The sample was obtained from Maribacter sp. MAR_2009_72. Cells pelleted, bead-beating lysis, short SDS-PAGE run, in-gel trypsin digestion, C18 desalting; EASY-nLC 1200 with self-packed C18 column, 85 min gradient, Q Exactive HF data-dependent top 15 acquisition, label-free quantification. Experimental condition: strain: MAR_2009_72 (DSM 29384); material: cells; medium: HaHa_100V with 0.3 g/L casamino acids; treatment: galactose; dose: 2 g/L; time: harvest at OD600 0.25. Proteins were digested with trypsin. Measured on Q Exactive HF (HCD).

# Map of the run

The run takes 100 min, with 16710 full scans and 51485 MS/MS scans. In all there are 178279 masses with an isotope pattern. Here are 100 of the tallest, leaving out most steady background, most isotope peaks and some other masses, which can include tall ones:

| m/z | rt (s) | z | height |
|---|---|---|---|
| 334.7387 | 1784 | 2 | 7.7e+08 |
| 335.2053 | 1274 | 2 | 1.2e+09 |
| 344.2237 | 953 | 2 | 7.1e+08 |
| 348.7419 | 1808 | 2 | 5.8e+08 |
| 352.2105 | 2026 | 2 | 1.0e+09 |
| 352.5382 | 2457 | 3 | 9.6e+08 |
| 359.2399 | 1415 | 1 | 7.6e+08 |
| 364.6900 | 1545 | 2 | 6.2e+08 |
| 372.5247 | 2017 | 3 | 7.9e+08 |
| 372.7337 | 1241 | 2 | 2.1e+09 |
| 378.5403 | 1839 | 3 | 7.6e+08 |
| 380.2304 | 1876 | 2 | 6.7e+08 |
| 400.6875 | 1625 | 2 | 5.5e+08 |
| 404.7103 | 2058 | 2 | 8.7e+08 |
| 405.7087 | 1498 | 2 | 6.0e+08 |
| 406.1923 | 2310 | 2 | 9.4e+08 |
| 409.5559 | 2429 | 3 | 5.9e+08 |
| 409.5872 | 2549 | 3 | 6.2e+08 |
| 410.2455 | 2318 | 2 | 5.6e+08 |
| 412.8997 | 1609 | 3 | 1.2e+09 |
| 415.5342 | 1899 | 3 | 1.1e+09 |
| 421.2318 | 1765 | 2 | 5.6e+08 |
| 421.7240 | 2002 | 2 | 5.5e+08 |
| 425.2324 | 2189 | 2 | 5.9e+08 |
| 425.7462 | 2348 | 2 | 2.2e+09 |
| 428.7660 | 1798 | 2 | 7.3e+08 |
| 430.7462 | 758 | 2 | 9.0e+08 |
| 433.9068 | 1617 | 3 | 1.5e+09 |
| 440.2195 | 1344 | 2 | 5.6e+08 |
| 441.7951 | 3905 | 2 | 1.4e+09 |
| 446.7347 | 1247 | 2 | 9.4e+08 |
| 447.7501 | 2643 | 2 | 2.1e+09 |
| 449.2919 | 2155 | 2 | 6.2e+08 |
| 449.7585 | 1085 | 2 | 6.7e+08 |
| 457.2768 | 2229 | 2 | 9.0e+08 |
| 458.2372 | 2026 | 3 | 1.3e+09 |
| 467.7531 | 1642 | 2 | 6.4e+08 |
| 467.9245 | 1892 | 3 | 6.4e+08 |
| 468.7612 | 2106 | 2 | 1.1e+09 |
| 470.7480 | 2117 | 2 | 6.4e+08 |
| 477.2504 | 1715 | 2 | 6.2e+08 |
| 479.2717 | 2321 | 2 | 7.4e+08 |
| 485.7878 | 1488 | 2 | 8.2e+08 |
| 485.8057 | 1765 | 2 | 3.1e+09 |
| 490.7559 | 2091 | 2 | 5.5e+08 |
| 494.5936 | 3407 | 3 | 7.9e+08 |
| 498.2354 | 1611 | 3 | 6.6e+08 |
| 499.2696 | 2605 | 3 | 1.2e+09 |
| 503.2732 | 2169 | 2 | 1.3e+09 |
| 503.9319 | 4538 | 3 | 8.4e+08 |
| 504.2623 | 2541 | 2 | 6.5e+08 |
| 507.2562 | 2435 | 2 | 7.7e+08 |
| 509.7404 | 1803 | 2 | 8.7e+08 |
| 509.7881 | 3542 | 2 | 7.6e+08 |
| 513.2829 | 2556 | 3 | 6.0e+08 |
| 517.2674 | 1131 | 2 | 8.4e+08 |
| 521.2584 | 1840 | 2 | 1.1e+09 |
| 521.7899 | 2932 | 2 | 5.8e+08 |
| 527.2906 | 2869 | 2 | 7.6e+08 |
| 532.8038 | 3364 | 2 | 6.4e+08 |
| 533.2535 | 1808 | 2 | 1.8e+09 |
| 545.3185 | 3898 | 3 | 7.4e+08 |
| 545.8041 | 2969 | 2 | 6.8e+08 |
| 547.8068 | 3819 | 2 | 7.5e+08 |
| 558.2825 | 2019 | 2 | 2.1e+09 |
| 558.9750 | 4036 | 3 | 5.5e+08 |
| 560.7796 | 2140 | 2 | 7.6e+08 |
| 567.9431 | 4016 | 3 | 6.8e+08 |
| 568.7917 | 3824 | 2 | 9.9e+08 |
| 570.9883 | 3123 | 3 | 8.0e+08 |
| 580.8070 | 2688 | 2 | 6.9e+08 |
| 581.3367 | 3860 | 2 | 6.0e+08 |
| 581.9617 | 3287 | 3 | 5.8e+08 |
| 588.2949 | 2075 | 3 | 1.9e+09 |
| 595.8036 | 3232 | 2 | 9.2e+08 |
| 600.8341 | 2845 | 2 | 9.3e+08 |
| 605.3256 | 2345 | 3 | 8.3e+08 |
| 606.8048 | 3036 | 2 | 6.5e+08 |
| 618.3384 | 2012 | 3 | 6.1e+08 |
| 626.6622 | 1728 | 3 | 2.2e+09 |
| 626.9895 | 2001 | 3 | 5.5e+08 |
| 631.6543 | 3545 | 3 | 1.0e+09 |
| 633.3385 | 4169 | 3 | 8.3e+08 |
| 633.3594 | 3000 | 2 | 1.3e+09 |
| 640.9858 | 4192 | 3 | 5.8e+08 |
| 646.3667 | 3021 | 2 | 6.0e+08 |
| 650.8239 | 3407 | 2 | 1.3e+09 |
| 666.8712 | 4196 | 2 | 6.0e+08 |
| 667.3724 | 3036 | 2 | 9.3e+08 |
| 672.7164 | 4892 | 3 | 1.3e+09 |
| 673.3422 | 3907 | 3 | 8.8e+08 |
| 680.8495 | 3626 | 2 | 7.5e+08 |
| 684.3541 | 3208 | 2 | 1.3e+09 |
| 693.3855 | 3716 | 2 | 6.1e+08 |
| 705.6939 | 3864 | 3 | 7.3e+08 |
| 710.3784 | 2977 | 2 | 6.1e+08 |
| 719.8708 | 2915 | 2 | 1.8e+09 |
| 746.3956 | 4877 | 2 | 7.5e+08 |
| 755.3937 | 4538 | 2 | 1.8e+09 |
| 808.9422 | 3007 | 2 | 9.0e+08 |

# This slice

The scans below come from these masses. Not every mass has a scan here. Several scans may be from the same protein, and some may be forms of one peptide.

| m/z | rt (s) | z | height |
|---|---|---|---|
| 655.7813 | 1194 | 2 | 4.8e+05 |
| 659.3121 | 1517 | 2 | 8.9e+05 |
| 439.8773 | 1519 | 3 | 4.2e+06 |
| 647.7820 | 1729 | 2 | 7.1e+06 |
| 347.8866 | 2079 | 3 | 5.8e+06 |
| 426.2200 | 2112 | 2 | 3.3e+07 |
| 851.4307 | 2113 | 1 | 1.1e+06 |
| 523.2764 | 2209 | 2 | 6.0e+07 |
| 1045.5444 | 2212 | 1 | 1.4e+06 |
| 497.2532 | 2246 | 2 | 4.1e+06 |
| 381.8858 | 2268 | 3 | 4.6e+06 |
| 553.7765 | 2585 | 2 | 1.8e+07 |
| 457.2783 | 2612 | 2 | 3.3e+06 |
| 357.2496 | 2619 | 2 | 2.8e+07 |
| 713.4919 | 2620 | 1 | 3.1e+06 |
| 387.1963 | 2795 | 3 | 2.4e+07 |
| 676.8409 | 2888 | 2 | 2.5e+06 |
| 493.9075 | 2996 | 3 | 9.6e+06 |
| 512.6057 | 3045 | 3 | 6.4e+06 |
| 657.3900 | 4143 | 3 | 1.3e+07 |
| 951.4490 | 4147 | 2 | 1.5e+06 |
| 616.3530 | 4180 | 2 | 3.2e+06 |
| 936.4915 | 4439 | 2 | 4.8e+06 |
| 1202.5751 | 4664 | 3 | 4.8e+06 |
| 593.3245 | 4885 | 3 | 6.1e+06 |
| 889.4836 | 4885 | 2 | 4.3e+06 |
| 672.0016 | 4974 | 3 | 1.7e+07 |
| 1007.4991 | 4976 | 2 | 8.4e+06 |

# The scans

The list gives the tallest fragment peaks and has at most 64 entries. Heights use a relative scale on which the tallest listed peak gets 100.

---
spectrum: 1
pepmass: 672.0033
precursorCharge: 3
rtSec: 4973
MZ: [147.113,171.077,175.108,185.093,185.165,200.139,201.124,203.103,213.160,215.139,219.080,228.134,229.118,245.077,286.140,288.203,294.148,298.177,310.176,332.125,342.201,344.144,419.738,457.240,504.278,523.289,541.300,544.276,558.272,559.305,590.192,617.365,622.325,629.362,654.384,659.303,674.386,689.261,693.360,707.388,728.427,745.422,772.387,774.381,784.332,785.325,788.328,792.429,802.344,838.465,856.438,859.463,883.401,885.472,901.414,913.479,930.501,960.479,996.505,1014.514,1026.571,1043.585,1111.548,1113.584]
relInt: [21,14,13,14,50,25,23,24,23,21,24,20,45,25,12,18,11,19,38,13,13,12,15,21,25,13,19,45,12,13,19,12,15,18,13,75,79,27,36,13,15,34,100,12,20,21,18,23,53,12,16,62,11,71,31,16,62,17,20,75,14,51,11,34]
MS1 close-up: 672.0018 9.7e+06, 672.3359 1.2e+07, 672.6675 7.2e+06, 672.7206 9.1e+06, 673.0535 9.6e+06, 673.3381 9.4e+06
Identified fragments: y1 at 147.113, y2 at 310.176, y3 at 457.240, y4 at 544.276, y5 at 659.303, y6 at 772.387, y7 at 885.472, y8 at 1014.514, y9 at 1113.584, b2 at 213.160, b5 at 558.272, b7 at 802.344, b8 at 901.414, y8-H2O at 996.505, b7-H2O at 784.332, b8-H2O at 883.401, a2 at 185.165, internal EV-CO at 201.124, internal EV at 229.118, internal ED at 245.077, internal VEI at 342.201, internal DEV at 344.144
Possible identities:
  IVDTEDEVVEIIDSFYK (0.99)
Probably mixed in: TTLTAAITTVLANAGLSELR, 3+, precursor 672.72. Ions: b2 at 203.103, y2 at 288.203, y4 at 504.278, b6 at 559.305, y5 at 617.365, y6 at 674.386, y7 at 745.422, y8 at 859.463, y9 at 930.501, y10 at 1043.585

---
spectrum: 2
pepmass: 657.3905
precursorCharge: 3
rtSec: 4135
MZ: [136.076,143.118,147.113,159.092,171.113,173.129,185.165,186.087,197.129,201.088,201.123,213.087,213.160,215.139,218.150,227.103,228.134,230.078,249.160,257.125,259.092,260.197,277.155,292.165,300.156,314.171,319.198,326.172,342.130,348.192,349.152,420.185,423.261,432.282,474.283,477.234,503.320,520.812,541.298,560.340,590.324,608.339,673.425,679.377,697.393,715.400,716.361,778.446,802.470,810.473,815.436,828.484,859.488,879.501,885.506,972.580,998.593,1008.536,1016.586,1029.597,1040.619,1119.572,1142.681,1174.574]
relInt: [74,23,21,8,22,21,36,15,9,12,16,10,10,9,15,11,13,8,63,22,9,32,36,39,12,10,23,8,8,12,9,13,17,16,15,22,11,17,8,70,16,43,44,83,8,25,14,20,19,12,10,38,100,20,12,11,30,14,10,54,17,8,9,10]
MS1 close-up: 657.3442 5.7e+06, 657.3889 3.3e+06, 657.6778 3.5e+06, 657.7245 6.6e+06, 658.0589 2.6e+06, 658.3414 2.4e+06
Identified fragments: y1 at 147.113, y2 at 218.150, y3 at 319.198, y4 at 432.282, y5 at 503.320, y6 at 560.340, y7 at 673.425, y8 at 802.470, y9 at 859.488, y10 at 972.580, y11 at 1029.597, y12 at 1142.681, b7 at 715.400, b8 at 828.484, b10 at 998.593, y2-NH3 at 201.123, b5-H2O at 541.298, b7-H2O at 697.393, b8-H2O at 810.473, internal GLG at 228.134, internal LGE at 300.156
Possible identities:
  IKDTTVGILGLGELGALTAK (0.99)
Probably mixed in: YLAEIGSVEETVAGQYKI, 3+, precursor 657.34. Ions: y2 at 260.197, b2 at 277.155, b3 at 348.192, y3 at 423.261, b4 at 477.234, y5 at 608.339, y6 at 679.377, y7 at 778.446, y8 at 879.501, y9 at 1008.536

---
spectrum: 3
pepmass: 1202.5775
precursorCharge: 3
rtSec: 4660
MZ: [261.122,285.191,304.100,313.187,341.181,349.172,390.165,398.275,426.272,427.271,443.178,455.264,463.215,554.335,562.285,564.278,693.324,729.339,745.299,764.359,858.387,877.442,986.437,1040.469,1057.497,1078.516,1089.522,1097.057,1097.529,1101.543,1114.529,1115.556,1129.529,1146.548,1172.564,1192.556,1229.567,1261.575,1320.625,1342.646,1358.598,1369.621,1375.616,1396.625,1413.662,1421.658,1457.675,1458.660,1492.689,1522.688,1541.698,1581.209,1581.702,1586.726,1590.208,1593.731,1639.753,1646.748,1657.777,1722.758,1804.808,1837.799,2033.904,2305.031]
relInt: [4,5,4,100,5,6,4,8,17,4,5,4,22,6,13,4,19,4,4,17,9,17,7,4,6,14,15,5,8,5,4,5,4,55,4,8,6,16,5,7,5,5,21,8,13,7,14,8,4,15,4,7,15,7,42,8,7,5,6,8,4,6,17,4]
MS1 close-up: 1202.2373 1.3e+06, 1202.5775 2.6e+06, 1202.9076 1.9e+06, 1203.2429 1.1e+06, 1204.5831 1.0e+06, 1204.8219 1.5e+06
Identified fragments: y3 at 349.172, y4 at 463.215, y5 at 562.285, y6 at 693.324, y7 at 764.359, y8 at 877.442, y10 at 1089.522, y11 at 1146.548, y12 at 1261.575, y13 at 1375.616, y14 at 1522.688, y15 at 1593.731, y16 at 1722.758, y17 at 1837.799, y28^2 at 1541.698, y29^2 at 1590.208, y30^2 at 1646.748, b3 at 313.187, b4 at 426.272, b20^2 at 1115.556, b21^2 at 1172.564, y11-NH3 at 1129.529, y13-NH3 at 1358.598, y21-NH3 at 2305.031, y29-H2O^2 at 1581.209, y29-NH3^2 at 1581.702, a3 at 285.191, a4 at 398.275, internal PSEE at 443.178
Possible identities:
  IAQLPSEESSQIQKDLDEAFNDGPDLAMVNSDK picked at isotope +1 (0.90)

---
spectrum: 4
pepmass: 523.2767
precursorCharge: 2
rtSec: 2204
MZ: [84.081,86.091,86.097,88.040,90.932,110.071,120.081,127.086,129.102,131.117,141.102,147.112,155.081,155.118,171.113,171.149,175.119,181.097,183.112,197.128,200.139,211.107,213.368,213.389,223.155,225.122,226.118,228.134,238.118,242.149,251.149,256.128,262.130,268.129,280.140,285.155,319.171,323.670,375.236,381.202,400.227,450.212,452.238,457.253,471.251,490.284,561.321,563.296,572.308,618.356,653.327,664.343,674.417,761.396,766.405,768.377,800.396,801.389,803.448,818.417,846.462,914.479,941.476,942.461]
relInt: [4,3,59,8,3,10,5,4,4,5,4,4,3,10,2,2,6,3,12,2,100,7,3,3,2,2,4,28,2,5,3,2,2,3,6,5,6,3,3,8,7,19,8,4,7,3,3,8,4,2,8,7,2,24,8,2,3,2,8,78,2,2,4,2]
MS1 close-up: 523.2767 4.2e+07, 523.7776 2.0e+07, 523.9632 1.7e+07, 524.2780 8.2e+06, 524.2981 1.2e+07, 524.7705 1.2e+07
Identified fragments: y1 at 175.119, y3 at 319.171, y4 at 450.212, y5 at 563.296, y6 at 664.343, y7 at 761.396, y7^2 at 381.202, y8 at 818.417, b2 at 228.134, b3 at 285.155, y6-H2O^2 at 323.670, y8-NH3 at 801.389, y9-NH3 at 914.479, y9-H2O^2 at 457.253, b2-NH3 at 211.107, b3-NH3 at 268.129, a2 at 200.139, internal GP-CO at 127.086, internal GP at 155.081, internal IG at 171.113, internal GPT-H2O at 238.118, internal GPT at 256.128, immonium L/I at 86.097
Possible identities:
  NIGPTIMSGR (0.99)

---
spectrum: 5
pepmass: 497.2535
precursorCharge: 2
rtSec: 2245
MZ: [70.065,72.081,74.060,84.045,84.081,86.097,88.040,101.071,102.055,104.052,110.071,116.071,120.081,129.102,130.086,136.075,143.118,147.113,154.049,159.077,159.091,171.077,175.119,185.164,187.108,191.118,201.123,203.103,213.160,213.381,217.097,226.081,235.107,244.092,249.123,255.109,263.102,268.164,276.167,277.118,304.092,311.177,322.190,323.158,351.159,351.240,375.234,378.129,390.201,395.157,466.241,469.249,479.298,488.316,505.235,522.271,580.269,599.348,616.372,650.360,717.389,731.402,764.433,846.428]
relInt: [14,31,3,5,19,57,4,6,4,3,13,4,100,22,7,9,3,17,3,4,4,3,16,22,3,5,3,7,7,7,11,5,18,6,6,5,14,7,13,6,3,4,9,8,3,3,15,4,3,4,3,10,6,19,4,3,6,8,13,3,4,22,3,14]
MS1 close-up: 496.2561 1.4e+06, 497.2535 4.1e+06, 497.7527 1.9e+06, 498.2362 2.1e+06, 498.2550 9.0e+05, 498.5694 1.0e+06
Identified fragments: y1 at 175.119, y4 at 505.235, y6 at 717.389, y7 at 846.428, b2 at 277.118, a2 at 249.123, immonium V at 72.081, immonium E-H2O at 84.045, immonium L/I at 86.097, immonium E at 102.055, immonium F at 120.081
Possible identities:
  FEVLSENR (0.40)
  something unlisted (0.60)

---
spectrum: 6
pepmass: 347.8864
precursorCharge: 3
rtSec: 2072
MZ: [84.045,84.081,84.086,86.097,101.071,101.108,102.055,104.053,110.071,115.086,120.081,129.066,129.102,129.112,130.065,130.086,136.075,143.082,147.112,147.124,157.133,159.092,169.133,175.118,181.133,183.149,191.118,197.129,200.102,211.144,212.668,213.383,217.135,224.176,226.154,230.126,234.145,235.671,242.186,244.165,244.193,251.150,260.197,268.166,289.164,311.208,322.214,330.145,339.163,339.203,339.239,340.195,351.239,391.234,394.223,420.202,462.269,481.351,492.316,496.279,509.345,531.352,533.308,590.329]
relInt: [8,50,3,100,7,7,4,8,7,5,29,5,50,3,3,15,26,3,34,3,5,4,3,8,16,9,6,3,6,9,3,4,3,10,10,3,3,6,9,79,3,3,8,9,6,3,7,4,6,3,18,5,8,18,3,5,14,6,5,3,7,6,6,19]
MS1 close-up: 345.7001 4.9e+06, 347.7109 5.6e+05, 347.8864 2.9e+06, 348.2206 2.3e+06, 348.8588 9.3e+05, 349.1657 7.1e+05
Identified fragments: y1 at 147.112, y2 at 244.165, y3 at 391.234, y4 at 462.269, y5 at 533.308, y6 at 590.329, b2 at 242.186, b3 at 339.239, b5 at 509.345, y1-H2O at 129.102, y1-NH3 at 130.086, y2-H2O at 226.154, b2-H2O at 224.176, b3-NH3 at 322.214, b5-NH3 at 492.316, a1 at 101.108, a5 at 481.351, internal GA-CO at 101.071, internal AA-CO at 115.086, internal GA at 129.066, internal AA at 143.082, internal IP-CO at 183.149, internal GAA at 200.102, internal IP at 211.144, internal PLG at 268.166, internal PLGA at 339.203, immonium K-NH3 at 84.081, immonium L/I at 86.097, immonium F at 120.081
Possible identities:
  KIPLGAAFPK (0.99)

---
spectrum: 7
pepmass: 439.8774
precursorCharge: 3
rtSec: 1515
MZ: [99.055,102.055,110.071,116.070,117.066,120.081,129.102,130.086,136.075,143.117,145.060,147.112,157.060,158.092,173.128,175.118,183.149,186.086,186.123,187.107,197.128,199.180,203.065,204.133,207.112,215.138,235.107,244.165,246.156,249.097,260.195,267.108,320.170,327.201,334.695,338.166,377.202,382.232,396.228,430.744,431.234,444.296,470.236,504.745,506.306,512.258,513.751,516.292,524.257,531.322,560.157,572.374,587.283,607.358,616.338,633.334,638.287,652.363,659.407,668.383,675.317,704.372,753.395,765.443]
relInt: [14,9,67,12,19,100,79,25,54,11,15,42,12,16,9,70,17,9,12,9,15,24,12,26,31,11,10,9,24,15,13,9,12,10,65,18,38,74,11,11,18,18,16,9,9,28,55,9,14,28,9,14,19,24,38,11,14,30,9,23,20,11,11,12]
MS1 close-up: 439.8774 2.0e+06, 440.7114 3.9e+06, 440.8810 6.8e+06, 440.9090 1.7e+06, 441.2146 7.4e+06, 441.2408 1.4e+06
Identified fragments: y1 at 175.118, y4 at 444.296, y6 at 616.338, y7 at 753.395, y7^2 at 377.202, y9^2 at 470.236, y10^2 at 513.751, y11^2 at 587.283, b2 at 145.060, y1-NH3 at 158.092, y10-H2O^2 at 504.745, a2 at 117.066, immonium E at 102.055, immonium H at 110.071, immonium F at 120.081
Possible identities:
  GSFSGEHGDGIVR (0.99)

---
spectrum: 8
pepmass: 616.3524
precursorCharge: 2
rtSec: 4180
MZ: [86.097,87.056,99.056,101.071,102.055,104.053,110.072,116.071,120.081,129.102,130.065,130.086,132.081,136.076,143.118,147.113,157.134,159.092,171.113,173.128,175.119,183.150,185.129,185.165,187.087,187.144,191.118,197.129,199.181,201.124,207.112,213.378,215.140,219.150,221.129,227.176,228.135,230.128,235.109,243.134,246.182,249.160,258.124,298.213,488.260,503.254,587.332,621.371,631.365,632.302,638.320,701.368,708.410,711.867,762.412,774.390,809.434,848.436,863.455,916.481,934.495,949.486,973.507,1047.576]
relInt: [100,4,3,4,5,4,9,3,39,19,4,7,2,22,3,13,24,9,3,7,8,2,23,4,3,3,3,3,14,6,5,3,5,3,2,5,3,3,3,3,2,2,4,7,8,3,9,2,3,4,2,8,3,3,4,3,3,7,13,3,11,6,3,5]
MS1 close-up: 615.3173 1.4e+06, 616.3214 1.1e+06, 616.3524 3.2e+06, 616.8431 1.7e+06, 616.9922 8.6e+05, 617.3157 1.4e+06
Identified fragments: y1 at 147.113, y5 at 631.365, y6 at 762.412, y7 at 863.455, y8 at 934.495, y9 at 1047.576, b2 at 185.129, b3 at 298.213, y1-H2O at 129.102, y1-NH3 at 130.086, y8-H2O at 916.481, a2 at 157.134, internal LL-CO at 199.181, internal EL-CO at 215.140, internal LL at 227.176, internal EL at 243.134, immonium L/I at 86.097, immonium E at 102.055, immonium M at 104.053
Possible identities:
  ALLATMEELIK (0.99)

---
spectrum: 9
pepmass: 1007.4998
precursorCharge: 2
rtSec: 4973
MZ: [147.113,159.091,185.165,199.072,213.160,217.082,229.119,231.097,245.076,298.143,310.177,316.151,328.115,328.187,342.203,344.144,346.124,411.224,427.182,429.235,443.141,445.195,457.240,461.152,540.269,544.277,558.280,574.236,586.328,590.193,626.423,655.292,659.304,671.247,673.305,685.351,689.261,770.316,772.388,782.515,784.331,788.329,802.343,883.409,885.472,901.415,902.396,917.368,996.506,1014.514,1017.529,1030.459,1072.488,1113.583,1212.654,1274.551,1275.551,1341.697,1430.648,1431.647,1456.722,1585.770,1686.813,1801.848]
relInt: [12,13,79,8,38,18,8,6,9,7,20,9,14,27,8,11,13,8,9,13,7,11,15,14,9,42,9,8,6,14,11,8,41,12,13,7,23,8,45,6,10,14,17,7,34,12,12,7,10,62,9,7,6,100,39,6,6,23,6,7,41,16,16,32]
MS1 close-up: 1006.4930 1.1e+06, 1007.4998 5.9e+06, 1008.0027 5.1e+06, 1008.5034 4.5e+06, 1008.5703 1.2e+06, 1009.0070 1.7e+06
The same neutral mass as scan 1, in a different charge state and at about the same time. Recurring here: that scan's y2, y3, y4, y5, y6, y7, y8 and y9.
Identified fragments: y1 at 147.113, y2 at 310.177, y3 at 457.240, y4 at 544.277, y5 at 659.304, y6 at 772.388, y7 at 885.472, y8 at 1014.514, y9 at 1113.583, y10 at 1212.654, y11 at 1341.697, y12 at 1456.722, y13 at 1585.770, y14 at 1686.813, y15 at 1801.848, b2 at 213.160, b3 at 328.187, b4 at 429.235, b5 at 558.280, b6 at 673.305, b7 at 802.343, b8 at 901.415, y8-H2O at 996.506, b4-H2O at 411.224, b5-H2O at 540.269, b6-H2O at 655.292, b7-H2O at 784.331, b8-H2O at 883.409, a2 at 185.165, internal DT-H2O at 199.072, internal DT at 217.082, internal EV at 229.119, internal TE at 231.097, internal ED at 245.076, internal VDT at 316.151, internal DTE-H2O at 328.115, internal VEI at 342.203, internal DEV at 344.144, internal DTE at 346.124, internal VDTE at 445.195, internal DTED at 461.152
Possible identities:
  IVDTEDEVVEIIDSFYK (0.99)

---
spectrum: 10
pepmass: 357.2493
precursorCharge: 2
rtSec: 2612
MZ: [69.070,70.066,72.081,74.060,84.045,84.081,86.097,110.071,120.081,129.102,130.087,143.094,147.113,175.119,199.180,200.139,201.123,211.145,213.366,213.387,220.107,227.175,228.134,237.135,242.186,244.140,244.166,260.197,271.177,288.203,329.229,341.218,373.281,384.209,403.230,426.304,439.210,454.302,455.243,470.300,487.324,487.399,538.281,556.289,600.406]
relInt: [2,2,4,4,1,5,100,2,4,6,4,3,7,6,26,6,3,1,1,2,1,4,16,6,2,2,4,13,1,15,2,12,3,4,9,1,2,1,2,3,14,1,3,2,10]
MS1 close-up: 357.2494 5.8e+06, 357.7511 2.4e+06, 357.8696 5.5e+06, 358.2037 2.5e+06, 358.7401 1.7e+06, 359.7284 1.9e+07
Identified fragments: y1 at 147.113, y2 at 260.197, y3 at 373.281, y5 at 487.324, y5^2 at 244.166, y6 at 600.406, b2 at 227.175, b4 at 341.218, b5 at 454.302, y1-H2O at 129.102, y1-NH3 at 130.087, y2-H2O at 242.186, y5-NH3 at 470.300, a2 at 199.180, a5 at 426.304, internal IGG at 228.134, immonium K-NH3 at 84.081, immonium L/I at 86.097
Possible identities:
  LIGGILK (0.90)
  LLGGLLK (0.05)
These differ only by I and L, which have the same mass.

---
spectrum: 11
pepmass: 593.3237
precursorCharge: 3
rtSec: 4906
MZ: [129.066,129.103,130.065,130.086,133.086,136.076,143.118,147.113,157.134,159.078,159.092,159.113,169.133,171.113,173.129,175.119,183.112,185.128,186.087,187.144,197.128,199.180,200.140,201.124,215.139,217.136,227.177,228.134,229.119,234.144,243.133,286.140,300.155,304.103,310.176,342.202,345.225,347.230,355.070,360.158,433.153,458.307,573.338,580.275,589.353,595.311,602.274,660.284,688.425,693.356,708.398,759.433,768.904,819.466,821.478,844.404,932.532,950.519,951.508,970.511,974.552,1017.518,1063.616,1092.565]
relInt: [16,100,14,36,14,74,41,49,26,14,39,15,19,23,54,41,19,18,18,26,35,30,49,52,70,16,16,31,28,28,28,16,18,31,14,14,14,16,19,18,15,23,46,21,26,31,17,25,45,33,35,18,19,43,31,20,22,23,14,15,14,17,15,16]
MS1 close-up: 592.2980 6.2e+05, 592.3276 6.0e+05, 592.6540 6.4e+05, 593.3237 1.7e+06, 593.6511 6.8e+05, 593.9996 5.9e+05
Identified fragments: y1 at 147.113, y2 at 310.176, y5 at 595.311, y6 at 708.398, y7 at 821.478, y8 at 950.519, y9 at 1063.616, b2 at 201.124, b6 at 602.274, y1-H2O at 129.103, y1-NH3 at 130.086, b2-H2O at 183.112, a2 at 173.129, internal ADV at 286.140, internal IAD at 300.155, immonium Y at 136.076
Possible identities:
  SLESNALIEIIADVYK (0.99)

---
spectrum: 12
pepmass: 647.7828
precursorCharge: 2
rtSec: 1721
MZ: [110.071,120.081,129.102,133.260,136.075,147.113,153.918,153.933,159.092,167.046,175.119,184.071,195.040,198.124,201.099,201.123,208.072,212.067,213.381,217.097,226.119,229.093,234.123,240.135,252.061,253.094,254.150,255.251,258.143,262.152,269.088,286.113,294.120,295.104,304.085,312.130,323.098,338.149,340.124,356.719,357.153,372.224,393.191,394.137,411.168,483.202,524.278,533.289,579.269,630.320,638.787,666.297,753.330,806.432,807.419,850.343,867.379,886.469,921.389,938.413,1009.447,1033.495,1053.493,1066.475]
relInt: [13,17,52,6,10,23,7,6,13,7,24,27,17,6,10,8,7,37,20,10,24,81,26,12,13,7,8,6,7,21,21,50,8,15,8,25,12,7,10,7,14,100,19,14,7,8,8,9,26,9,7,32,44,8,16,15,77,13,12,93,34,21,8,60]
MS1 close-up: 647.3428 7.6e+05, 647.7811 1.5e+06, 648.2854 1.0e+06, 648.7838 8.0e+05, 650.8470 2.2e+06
Identified fragments: y1 at 175.119, y2 at 262.152, y3 at 393.191, y4 at 579.269, y5 at 666.297, y6 at 753.330, y7 at 867.379, y8 at 938.413, y9 at 1009.447, y10 at 1066.475, b2 at 229.093, b3 at 286.113, b4 at 357.153, y7-NH3 at 850.343, y8-NH3 at 921.389, b2-NH3 at 212.067, b3-NH3 at 269.088, b4-NH3 at 340.124, b5-NH3 at 411.168, a2 at 201.099, precursor-H2O^2 at 638.787, immonium W at 159.092
Possible identities:
  NNGAANSSWMSR (0.99)

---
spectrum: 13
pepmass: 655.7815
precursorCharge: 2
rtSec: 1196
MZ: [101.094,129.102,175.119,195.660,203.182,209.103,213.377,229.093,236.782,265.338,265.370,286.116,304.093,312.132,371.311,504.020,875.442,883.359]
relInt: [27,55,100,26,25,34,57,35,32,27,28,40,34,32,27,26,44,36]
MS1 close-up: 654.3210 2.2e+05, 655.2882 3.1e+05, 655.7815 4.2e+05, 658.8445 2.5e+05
Relative to scan 12, this peptide measures about 16.00 Da heavier. Shared peaks include that scan's b2, b3 and y1. Shifted by that mass: scan 12's y7 to 883.359.
Identified fragments: y1 at 175.119, y7 at 883.359, b2 at 229.093, b3 at 286.116
Possible identities:
  NNGAANSSWM[Oxidation]SR (0.90)

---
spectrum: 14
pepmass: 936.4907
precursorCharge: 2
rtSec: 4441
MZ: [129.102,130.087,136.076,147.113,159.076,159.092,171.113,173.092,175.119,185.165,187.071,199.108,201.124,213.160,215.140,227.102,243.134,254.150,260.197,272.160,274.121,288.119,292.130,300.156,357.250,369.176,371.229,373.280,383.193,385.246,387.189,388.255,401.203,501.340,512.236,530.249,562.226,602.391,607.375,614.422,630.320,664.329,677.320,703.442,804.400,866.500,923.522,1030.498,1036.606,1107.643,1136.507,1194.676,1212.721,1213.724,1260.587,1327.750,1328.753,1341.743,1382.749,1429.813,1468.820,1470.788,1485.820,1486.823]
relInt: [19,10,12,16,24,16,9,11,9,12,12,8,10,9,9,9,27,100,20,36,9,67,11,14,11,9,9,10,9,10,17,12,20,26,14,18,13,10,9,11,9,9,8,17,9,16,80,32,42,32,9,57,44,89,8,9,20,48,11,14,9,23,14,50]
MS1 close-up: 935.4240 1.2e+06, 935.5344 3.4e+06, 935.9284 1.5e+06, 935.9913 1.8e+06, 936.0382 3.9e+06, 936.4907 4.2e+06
Identified fragments: y1 at 147.113, y2 at 260.197, y3 at 373.280, y4 at 501.340, y5 at 602.391, y6 at 703.442, y7 at 866.500, y8 at 923.522, y9 at 1036.606, y10 at 1107.643, y11 at 1194.676, y12 at 1341.743, y13 at 1470.788, b2 at 159.076, b3 at 288.119, b4 at 401.203, b5 at 530.249, b6 at 677.320, y1-H2O at 129.102, y1-NH3 at 130.087, b4-H2O at 383.193, b5-H2O at 512.236, internal LG at 171.113, internal GE at 187.071, internal EL-CO at 215.140, internal EL at 243.134, internal SAL-H2O at 254.150, internal SAL at 272.160, internal GEL at 300.156, immonium Y at 136.076
Possible identities:
  TGELEFSALGYTTQILK picked at isotope +1 (0.99)

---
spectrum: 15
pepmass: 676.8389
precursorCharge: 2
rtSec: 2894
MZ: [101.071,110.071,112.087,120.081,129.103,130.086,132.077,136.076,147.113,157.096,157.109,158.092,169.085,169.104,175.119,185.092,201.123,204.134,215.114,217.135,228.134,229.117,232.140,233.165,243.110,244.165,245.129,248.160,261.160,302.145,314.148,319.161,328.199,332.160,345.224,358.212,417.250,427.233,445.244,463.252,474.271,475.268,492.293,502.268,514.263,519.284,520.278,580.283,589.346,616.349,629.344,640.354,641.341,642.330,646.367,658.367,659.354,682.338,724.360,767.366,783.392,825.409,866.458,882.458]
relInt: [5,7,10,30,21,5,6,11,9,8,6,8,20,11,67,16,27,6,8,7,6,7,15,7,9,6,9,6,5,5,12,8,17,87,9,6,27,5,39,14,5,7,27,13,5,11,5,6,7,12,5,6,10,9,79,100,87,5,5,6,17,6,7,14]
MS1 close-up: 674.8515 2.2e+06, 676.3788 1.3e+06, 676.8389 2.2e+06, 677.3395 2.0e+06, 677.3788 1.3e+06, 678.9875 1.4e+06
Identified fragments: y1 at 147.113, y2 at 204.134, y3 at 319.161, y5 at 519.284, y6 at 682.338, y7 at 783.392, y8 at 882.458, b2 at 229.117, y1-H2O at 129.103, y1-NH3 at 130.086, a2 at 201.123, immonium Q at 101.071, immonium Y at 136.076
Possible identities:
  DINQVTYSIDGK (0.90)

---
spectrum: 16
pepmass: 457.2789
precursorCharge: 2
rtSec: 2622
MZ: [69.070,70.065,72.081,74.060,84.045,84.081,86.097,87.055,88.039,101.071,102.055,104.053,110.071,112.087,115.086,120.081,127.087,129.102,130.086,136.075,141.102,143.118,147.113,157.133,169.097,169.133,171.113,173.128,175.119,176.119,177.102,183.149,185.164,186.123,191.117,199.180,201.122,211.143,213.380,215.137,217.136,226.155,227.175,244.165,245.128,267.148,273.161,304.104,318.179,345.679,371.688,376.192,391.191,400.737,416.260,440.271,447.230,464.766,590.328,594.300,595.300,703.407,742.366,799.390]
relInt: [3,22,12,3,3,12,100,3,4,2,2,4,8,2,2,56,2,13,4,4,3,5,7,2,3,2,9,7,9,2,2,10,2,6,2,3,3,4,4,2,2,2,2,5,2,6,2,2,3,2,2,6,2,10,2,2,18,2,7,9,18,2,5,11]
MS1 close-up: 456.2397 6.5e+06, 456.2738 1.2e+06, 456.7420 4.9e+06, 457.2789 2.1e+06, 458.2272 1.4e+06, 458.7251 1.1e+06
Relative to scan 6, the neutral mass is about 128.09 Da lighter. The peaks in common include scan 6's y1, y2 and y6. Shifted by that mass: scan 6's b3 to 211.143 (b2 here).
Identified fragments: y1 at 147.113, y2 at 244.165, y6 at 590.328, y7 at 703.407, y8^2 at 400.737, b2 at 211.143, y1-H2O at 129.102, y1-NH3 at 130.086, y2-H2O at 226.155, a2 at 183.149, internal LG-CO at 143.118, internal LG at 171.113, internal FP at 245.128, immonium P at 70.065, immonium K-NH3 at 84.081, immonium L/I at 86.097, immonium F at 120.081
Possible identities:
  IPLGAAFPK (0.70)
  something unlisted (0.30)

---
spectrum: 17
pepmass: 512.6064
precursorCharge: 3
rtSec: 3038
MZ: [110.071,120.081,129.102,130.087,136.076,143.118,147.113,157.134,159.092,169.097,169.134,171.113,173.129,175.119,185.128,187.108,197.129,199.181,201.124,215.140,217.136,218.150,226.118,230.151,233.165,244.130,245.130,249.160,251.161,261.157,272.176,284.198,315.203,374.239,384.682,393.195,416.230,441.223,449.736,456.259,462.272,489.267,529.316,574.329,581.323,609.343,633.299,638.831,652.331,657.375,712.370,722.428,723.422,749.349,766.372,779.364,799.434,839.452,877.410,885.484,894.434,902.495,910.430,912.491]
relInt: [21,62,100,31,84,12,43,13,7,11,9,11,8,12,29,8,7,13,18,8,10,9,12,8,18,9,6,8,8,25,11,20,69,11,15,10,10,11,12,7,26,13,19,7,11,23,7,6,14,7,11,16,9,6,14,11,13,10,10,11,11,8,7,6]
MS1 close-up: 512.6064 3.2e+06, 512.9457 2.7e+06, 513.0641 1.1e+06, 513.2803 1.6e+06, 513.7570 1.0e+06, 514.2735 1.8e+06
Identified fragments: y1 at 147.113, y2 at 218.150, y3 at 315.203, y4 at 462.272, y5 at 609.343, y6 at 722.428, y7 at 885.484, b2 at 244.130, y1-H2O at 129.102, y1-NH3 at 130.087, y2-NH3 at 201.124, b2-H2O at 226.118, immonium F at 120.081, immonium Y at 136.076
Possible identities:
  KDDKYYLFFPAK picked at isotope +1 (0.99)

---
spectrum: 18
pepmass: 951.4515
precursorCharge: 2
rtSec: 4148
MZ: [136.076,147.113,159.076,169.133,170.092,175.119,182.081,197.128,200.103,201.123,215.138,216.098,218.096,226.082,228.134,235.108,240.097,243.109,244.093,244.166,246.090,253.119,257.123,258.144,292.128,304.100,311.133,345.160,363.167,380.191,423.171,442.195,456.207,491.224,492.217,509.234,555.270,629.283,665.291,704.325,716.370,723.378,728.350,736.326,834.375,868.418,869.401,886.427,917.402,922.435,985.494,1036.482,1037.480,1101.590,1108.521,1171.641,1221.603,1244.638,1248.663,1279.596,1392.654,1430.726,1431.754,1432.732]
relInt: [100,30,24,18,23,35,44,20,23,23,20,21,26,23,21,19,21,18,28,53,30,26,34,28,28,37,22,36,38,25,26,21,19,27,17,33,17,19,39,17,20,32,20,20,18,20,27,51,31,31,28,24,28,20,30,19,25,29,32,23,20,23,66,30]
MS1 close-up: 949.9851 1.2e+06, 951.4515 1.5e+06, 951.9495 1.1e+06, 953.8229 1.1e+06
Identified fragments: y1 at 182.081, y2 at 253.119, y4 at 509.234, y8 at 917.402, b2 at 159.076, b3 at 258.144, b9 at 886.427, b10 at 985.494, y2-H2O at 235.108, y3-H2O at 363.167, y4-H2O at 491.224, b5-H2O at 442.195, b9-H2O at 868.418, b9-NH3 at 869.401, immonium Y at 136.076
Possible identities:
  SAVSDLQNAVTGSYQQAY (0.90)

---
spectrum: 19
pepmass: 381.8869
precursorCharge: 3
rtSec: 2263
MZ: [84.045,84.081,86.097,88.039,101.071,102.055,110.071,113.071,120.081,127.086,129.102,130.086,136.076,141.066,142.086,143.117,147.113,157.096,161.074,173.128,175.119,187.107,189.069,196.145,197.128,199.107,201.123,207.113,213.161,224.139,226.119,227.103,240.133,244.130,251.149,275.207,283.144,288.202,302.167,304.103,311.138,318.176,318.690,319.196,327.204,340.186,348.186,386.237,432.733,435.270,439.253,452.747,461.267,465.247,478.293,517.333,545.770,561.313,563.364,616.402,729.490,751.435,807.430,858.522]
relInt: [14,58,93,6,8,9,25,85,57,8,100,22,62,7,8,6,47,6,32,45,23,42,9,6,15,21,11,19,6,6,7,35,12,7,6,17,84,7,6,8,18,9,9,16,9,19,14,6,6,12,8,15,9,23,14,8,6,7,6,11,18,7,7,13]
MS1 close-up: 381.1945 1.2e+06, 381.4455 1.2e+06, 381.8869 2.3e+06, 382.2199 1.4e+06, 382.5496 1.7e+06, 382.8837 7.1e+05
Identified fragments: y1 at 147.113, y2 at 275.207, y4 at 517.333, y5 at 616.402, y6 at 729.490, y7 at 858.522, y8^2 at 478.293, y8^3 at 319.196, b2 at 189.069, y1-H2O at 129.102, y1-NH3 at 130.086, y3-H2O at 386.237, a2 at 161.074, internal PEI at 340.186, internal PEIV at 439.253, immonium E-H2O at 84.045, immonium K-NH3 at 84.081, immonium L/I at 86.097, immonium E at 102.055
Possible identities:
  GMPEIVLEKK (0.99)

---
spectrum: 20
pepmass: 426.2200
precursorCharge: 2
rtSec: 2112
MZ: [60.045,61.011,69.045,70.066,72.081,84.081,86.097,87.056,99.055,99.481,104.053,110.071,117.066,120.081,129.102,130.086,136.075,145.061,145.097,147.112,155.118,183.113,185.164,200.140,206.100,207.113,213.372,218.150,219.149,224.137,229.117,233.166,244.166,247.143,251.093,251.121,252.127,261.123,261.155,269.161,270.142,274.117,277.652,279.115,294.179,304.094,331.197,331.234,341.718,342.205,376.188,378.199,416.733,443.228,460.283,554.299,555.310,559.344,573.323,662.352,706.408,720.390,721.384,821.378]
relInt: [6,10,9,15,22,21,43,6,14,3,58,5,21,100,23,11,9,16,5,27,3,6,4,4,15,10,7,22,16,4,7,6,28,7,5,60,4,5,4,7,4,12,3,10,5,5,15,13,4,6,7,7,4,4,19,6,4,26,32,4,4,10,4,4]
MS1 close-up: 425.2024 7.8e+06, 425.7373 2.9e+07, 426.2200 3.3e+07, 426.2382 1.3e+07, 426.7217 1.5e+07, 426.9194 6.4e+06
Identified fragments: y1 at 147.112, y2 at 244.166, y3 at 331.197, y5 at 573.323, y6 at 720.390, b2 at 279.115, y1-H2O at 129.102, y1-NH3 at 130.086, y5-H2O at 555.310, a2 at 251.121, immonium S at 60.045, immonium P at 70.066, immonium K-NH3 at 84.081, immonium L/I at 86.097, immonium M at 104.053, immonium F at 120.081
Possible identities:
  MFIESPK (0.98)

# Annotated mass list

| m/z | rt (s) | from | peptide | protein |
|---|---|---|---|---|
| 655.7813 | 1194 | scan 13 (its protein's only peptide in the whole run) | NNGAANSSWM[Oxidation]SR | Succinate dehydrogenase / fumarate reductase cytochrome b subunit (A0ABY0UWZ2) (rests on one peptide) |
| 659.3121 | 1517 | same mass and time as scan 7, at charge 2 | GSFSGEHGDGIVR | FAD/FMN-containing dehydrogenase (A0ABY0UAL0) |
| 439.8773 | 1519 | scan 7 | GSFSGEHGDGIVR | FAD/FMN-containing dehydrogenase (A0ABY0UAL0) |
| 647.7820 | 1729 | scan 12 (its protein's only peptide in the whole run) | NNGAANSSWMSR | Succinate dehydrogenase / fumarate reductase cytochrome b subunit (A0ABY0UWZ2) (rests on one peptide) |
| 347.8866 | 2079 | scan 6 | KIPLGAAFPK | FAD/FMN-containing dehydrogenase (A0ABY0UAL0) |
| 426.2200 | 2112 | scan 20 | MFIESPK | SRPBCC family protein (A0ABU7IX13) |
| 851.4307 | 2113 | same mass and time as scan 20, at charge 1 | MFIESPK | SRPBCC family protein (A0ABU7IX13) |
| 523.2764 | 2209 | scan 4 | NIGPTIMSGR | - |
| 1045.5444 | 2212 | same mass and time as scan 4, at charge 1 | NIGPTIMSGR | - |
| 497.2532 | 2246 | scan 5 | FEVLSENR (only a guess) | SRPBCC family protein (A0ABU7IX13), if the peptide is right |
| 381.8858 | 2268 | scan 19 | GMPEIVLEKK | SRPBCC family protein (A0ABU7IX13) |
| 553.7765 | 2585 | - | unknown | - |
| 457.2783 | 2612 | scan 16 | IPLGAAFPK (uncertain) | FAD/FMN-containing dehydrogenase (A0ABY0UAL0), if the peptide is right |
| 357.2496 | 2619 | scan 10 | LIGGILK | a variant or close relative of FAD/FMN-containing dehydrogenase (A0ABY0UAL0) |
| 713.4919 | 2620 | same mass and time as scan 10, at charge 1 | LIGGILK | a variant or close relative of FAD/FMN-containing dehydrogenase (A0ABY0UAL0) |
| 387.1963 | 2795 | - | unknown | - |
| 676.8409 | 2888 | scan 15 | DINQVTYSIDGK | - |
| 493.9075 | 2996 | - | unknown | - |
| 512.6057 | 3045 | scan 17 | KDDKYYLFFPAK picked at isotope +1 | - |
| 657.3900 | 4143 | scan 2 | IKDTTVGILGLGELGALTAK | - |
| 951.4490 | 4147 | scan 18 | SAVSDLQNAVTGSYQQAY | - |
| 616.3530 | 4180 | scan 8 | ALLATMEELIK | - |
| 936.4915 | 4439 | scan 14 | TGELEFSALGYTTQILK picked at isotope +1 | - |
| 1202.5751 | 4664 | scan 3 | IAQLPSEESSQIQKDLDEAFNDGPDLAMVNSDK picked at isotope +1 | - |
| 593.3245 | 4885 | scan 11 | SLESNALIEIIADVYK | - |
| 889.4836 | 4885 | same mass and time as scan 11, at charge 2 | SLESNALIEIIADVYK | - |
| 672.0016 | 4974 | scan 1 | IVDTEDEVVEIIDSFYK | - |
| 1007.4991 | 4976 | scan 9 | IVDTEDEVVEIIDSFYK | - |

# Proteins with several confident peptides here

- Scans 6, 7 and 10: 3 peptides of FAD/FMN-containing dehydrogenase (SAMN05192545_1233, A0ABY0UAL0, Maribacter dokdonensis) or of its close relatives. Scan 16 may belong here too.
- Scans 19 and 20: 2 peptides of SRPBCC family protein (V1I91_15690, A0ABU7IX13, Maribacter cobaltidurans). These scans cover residues 1-7 and 52-61 of its 130 residues. Scan 5 may belong here too.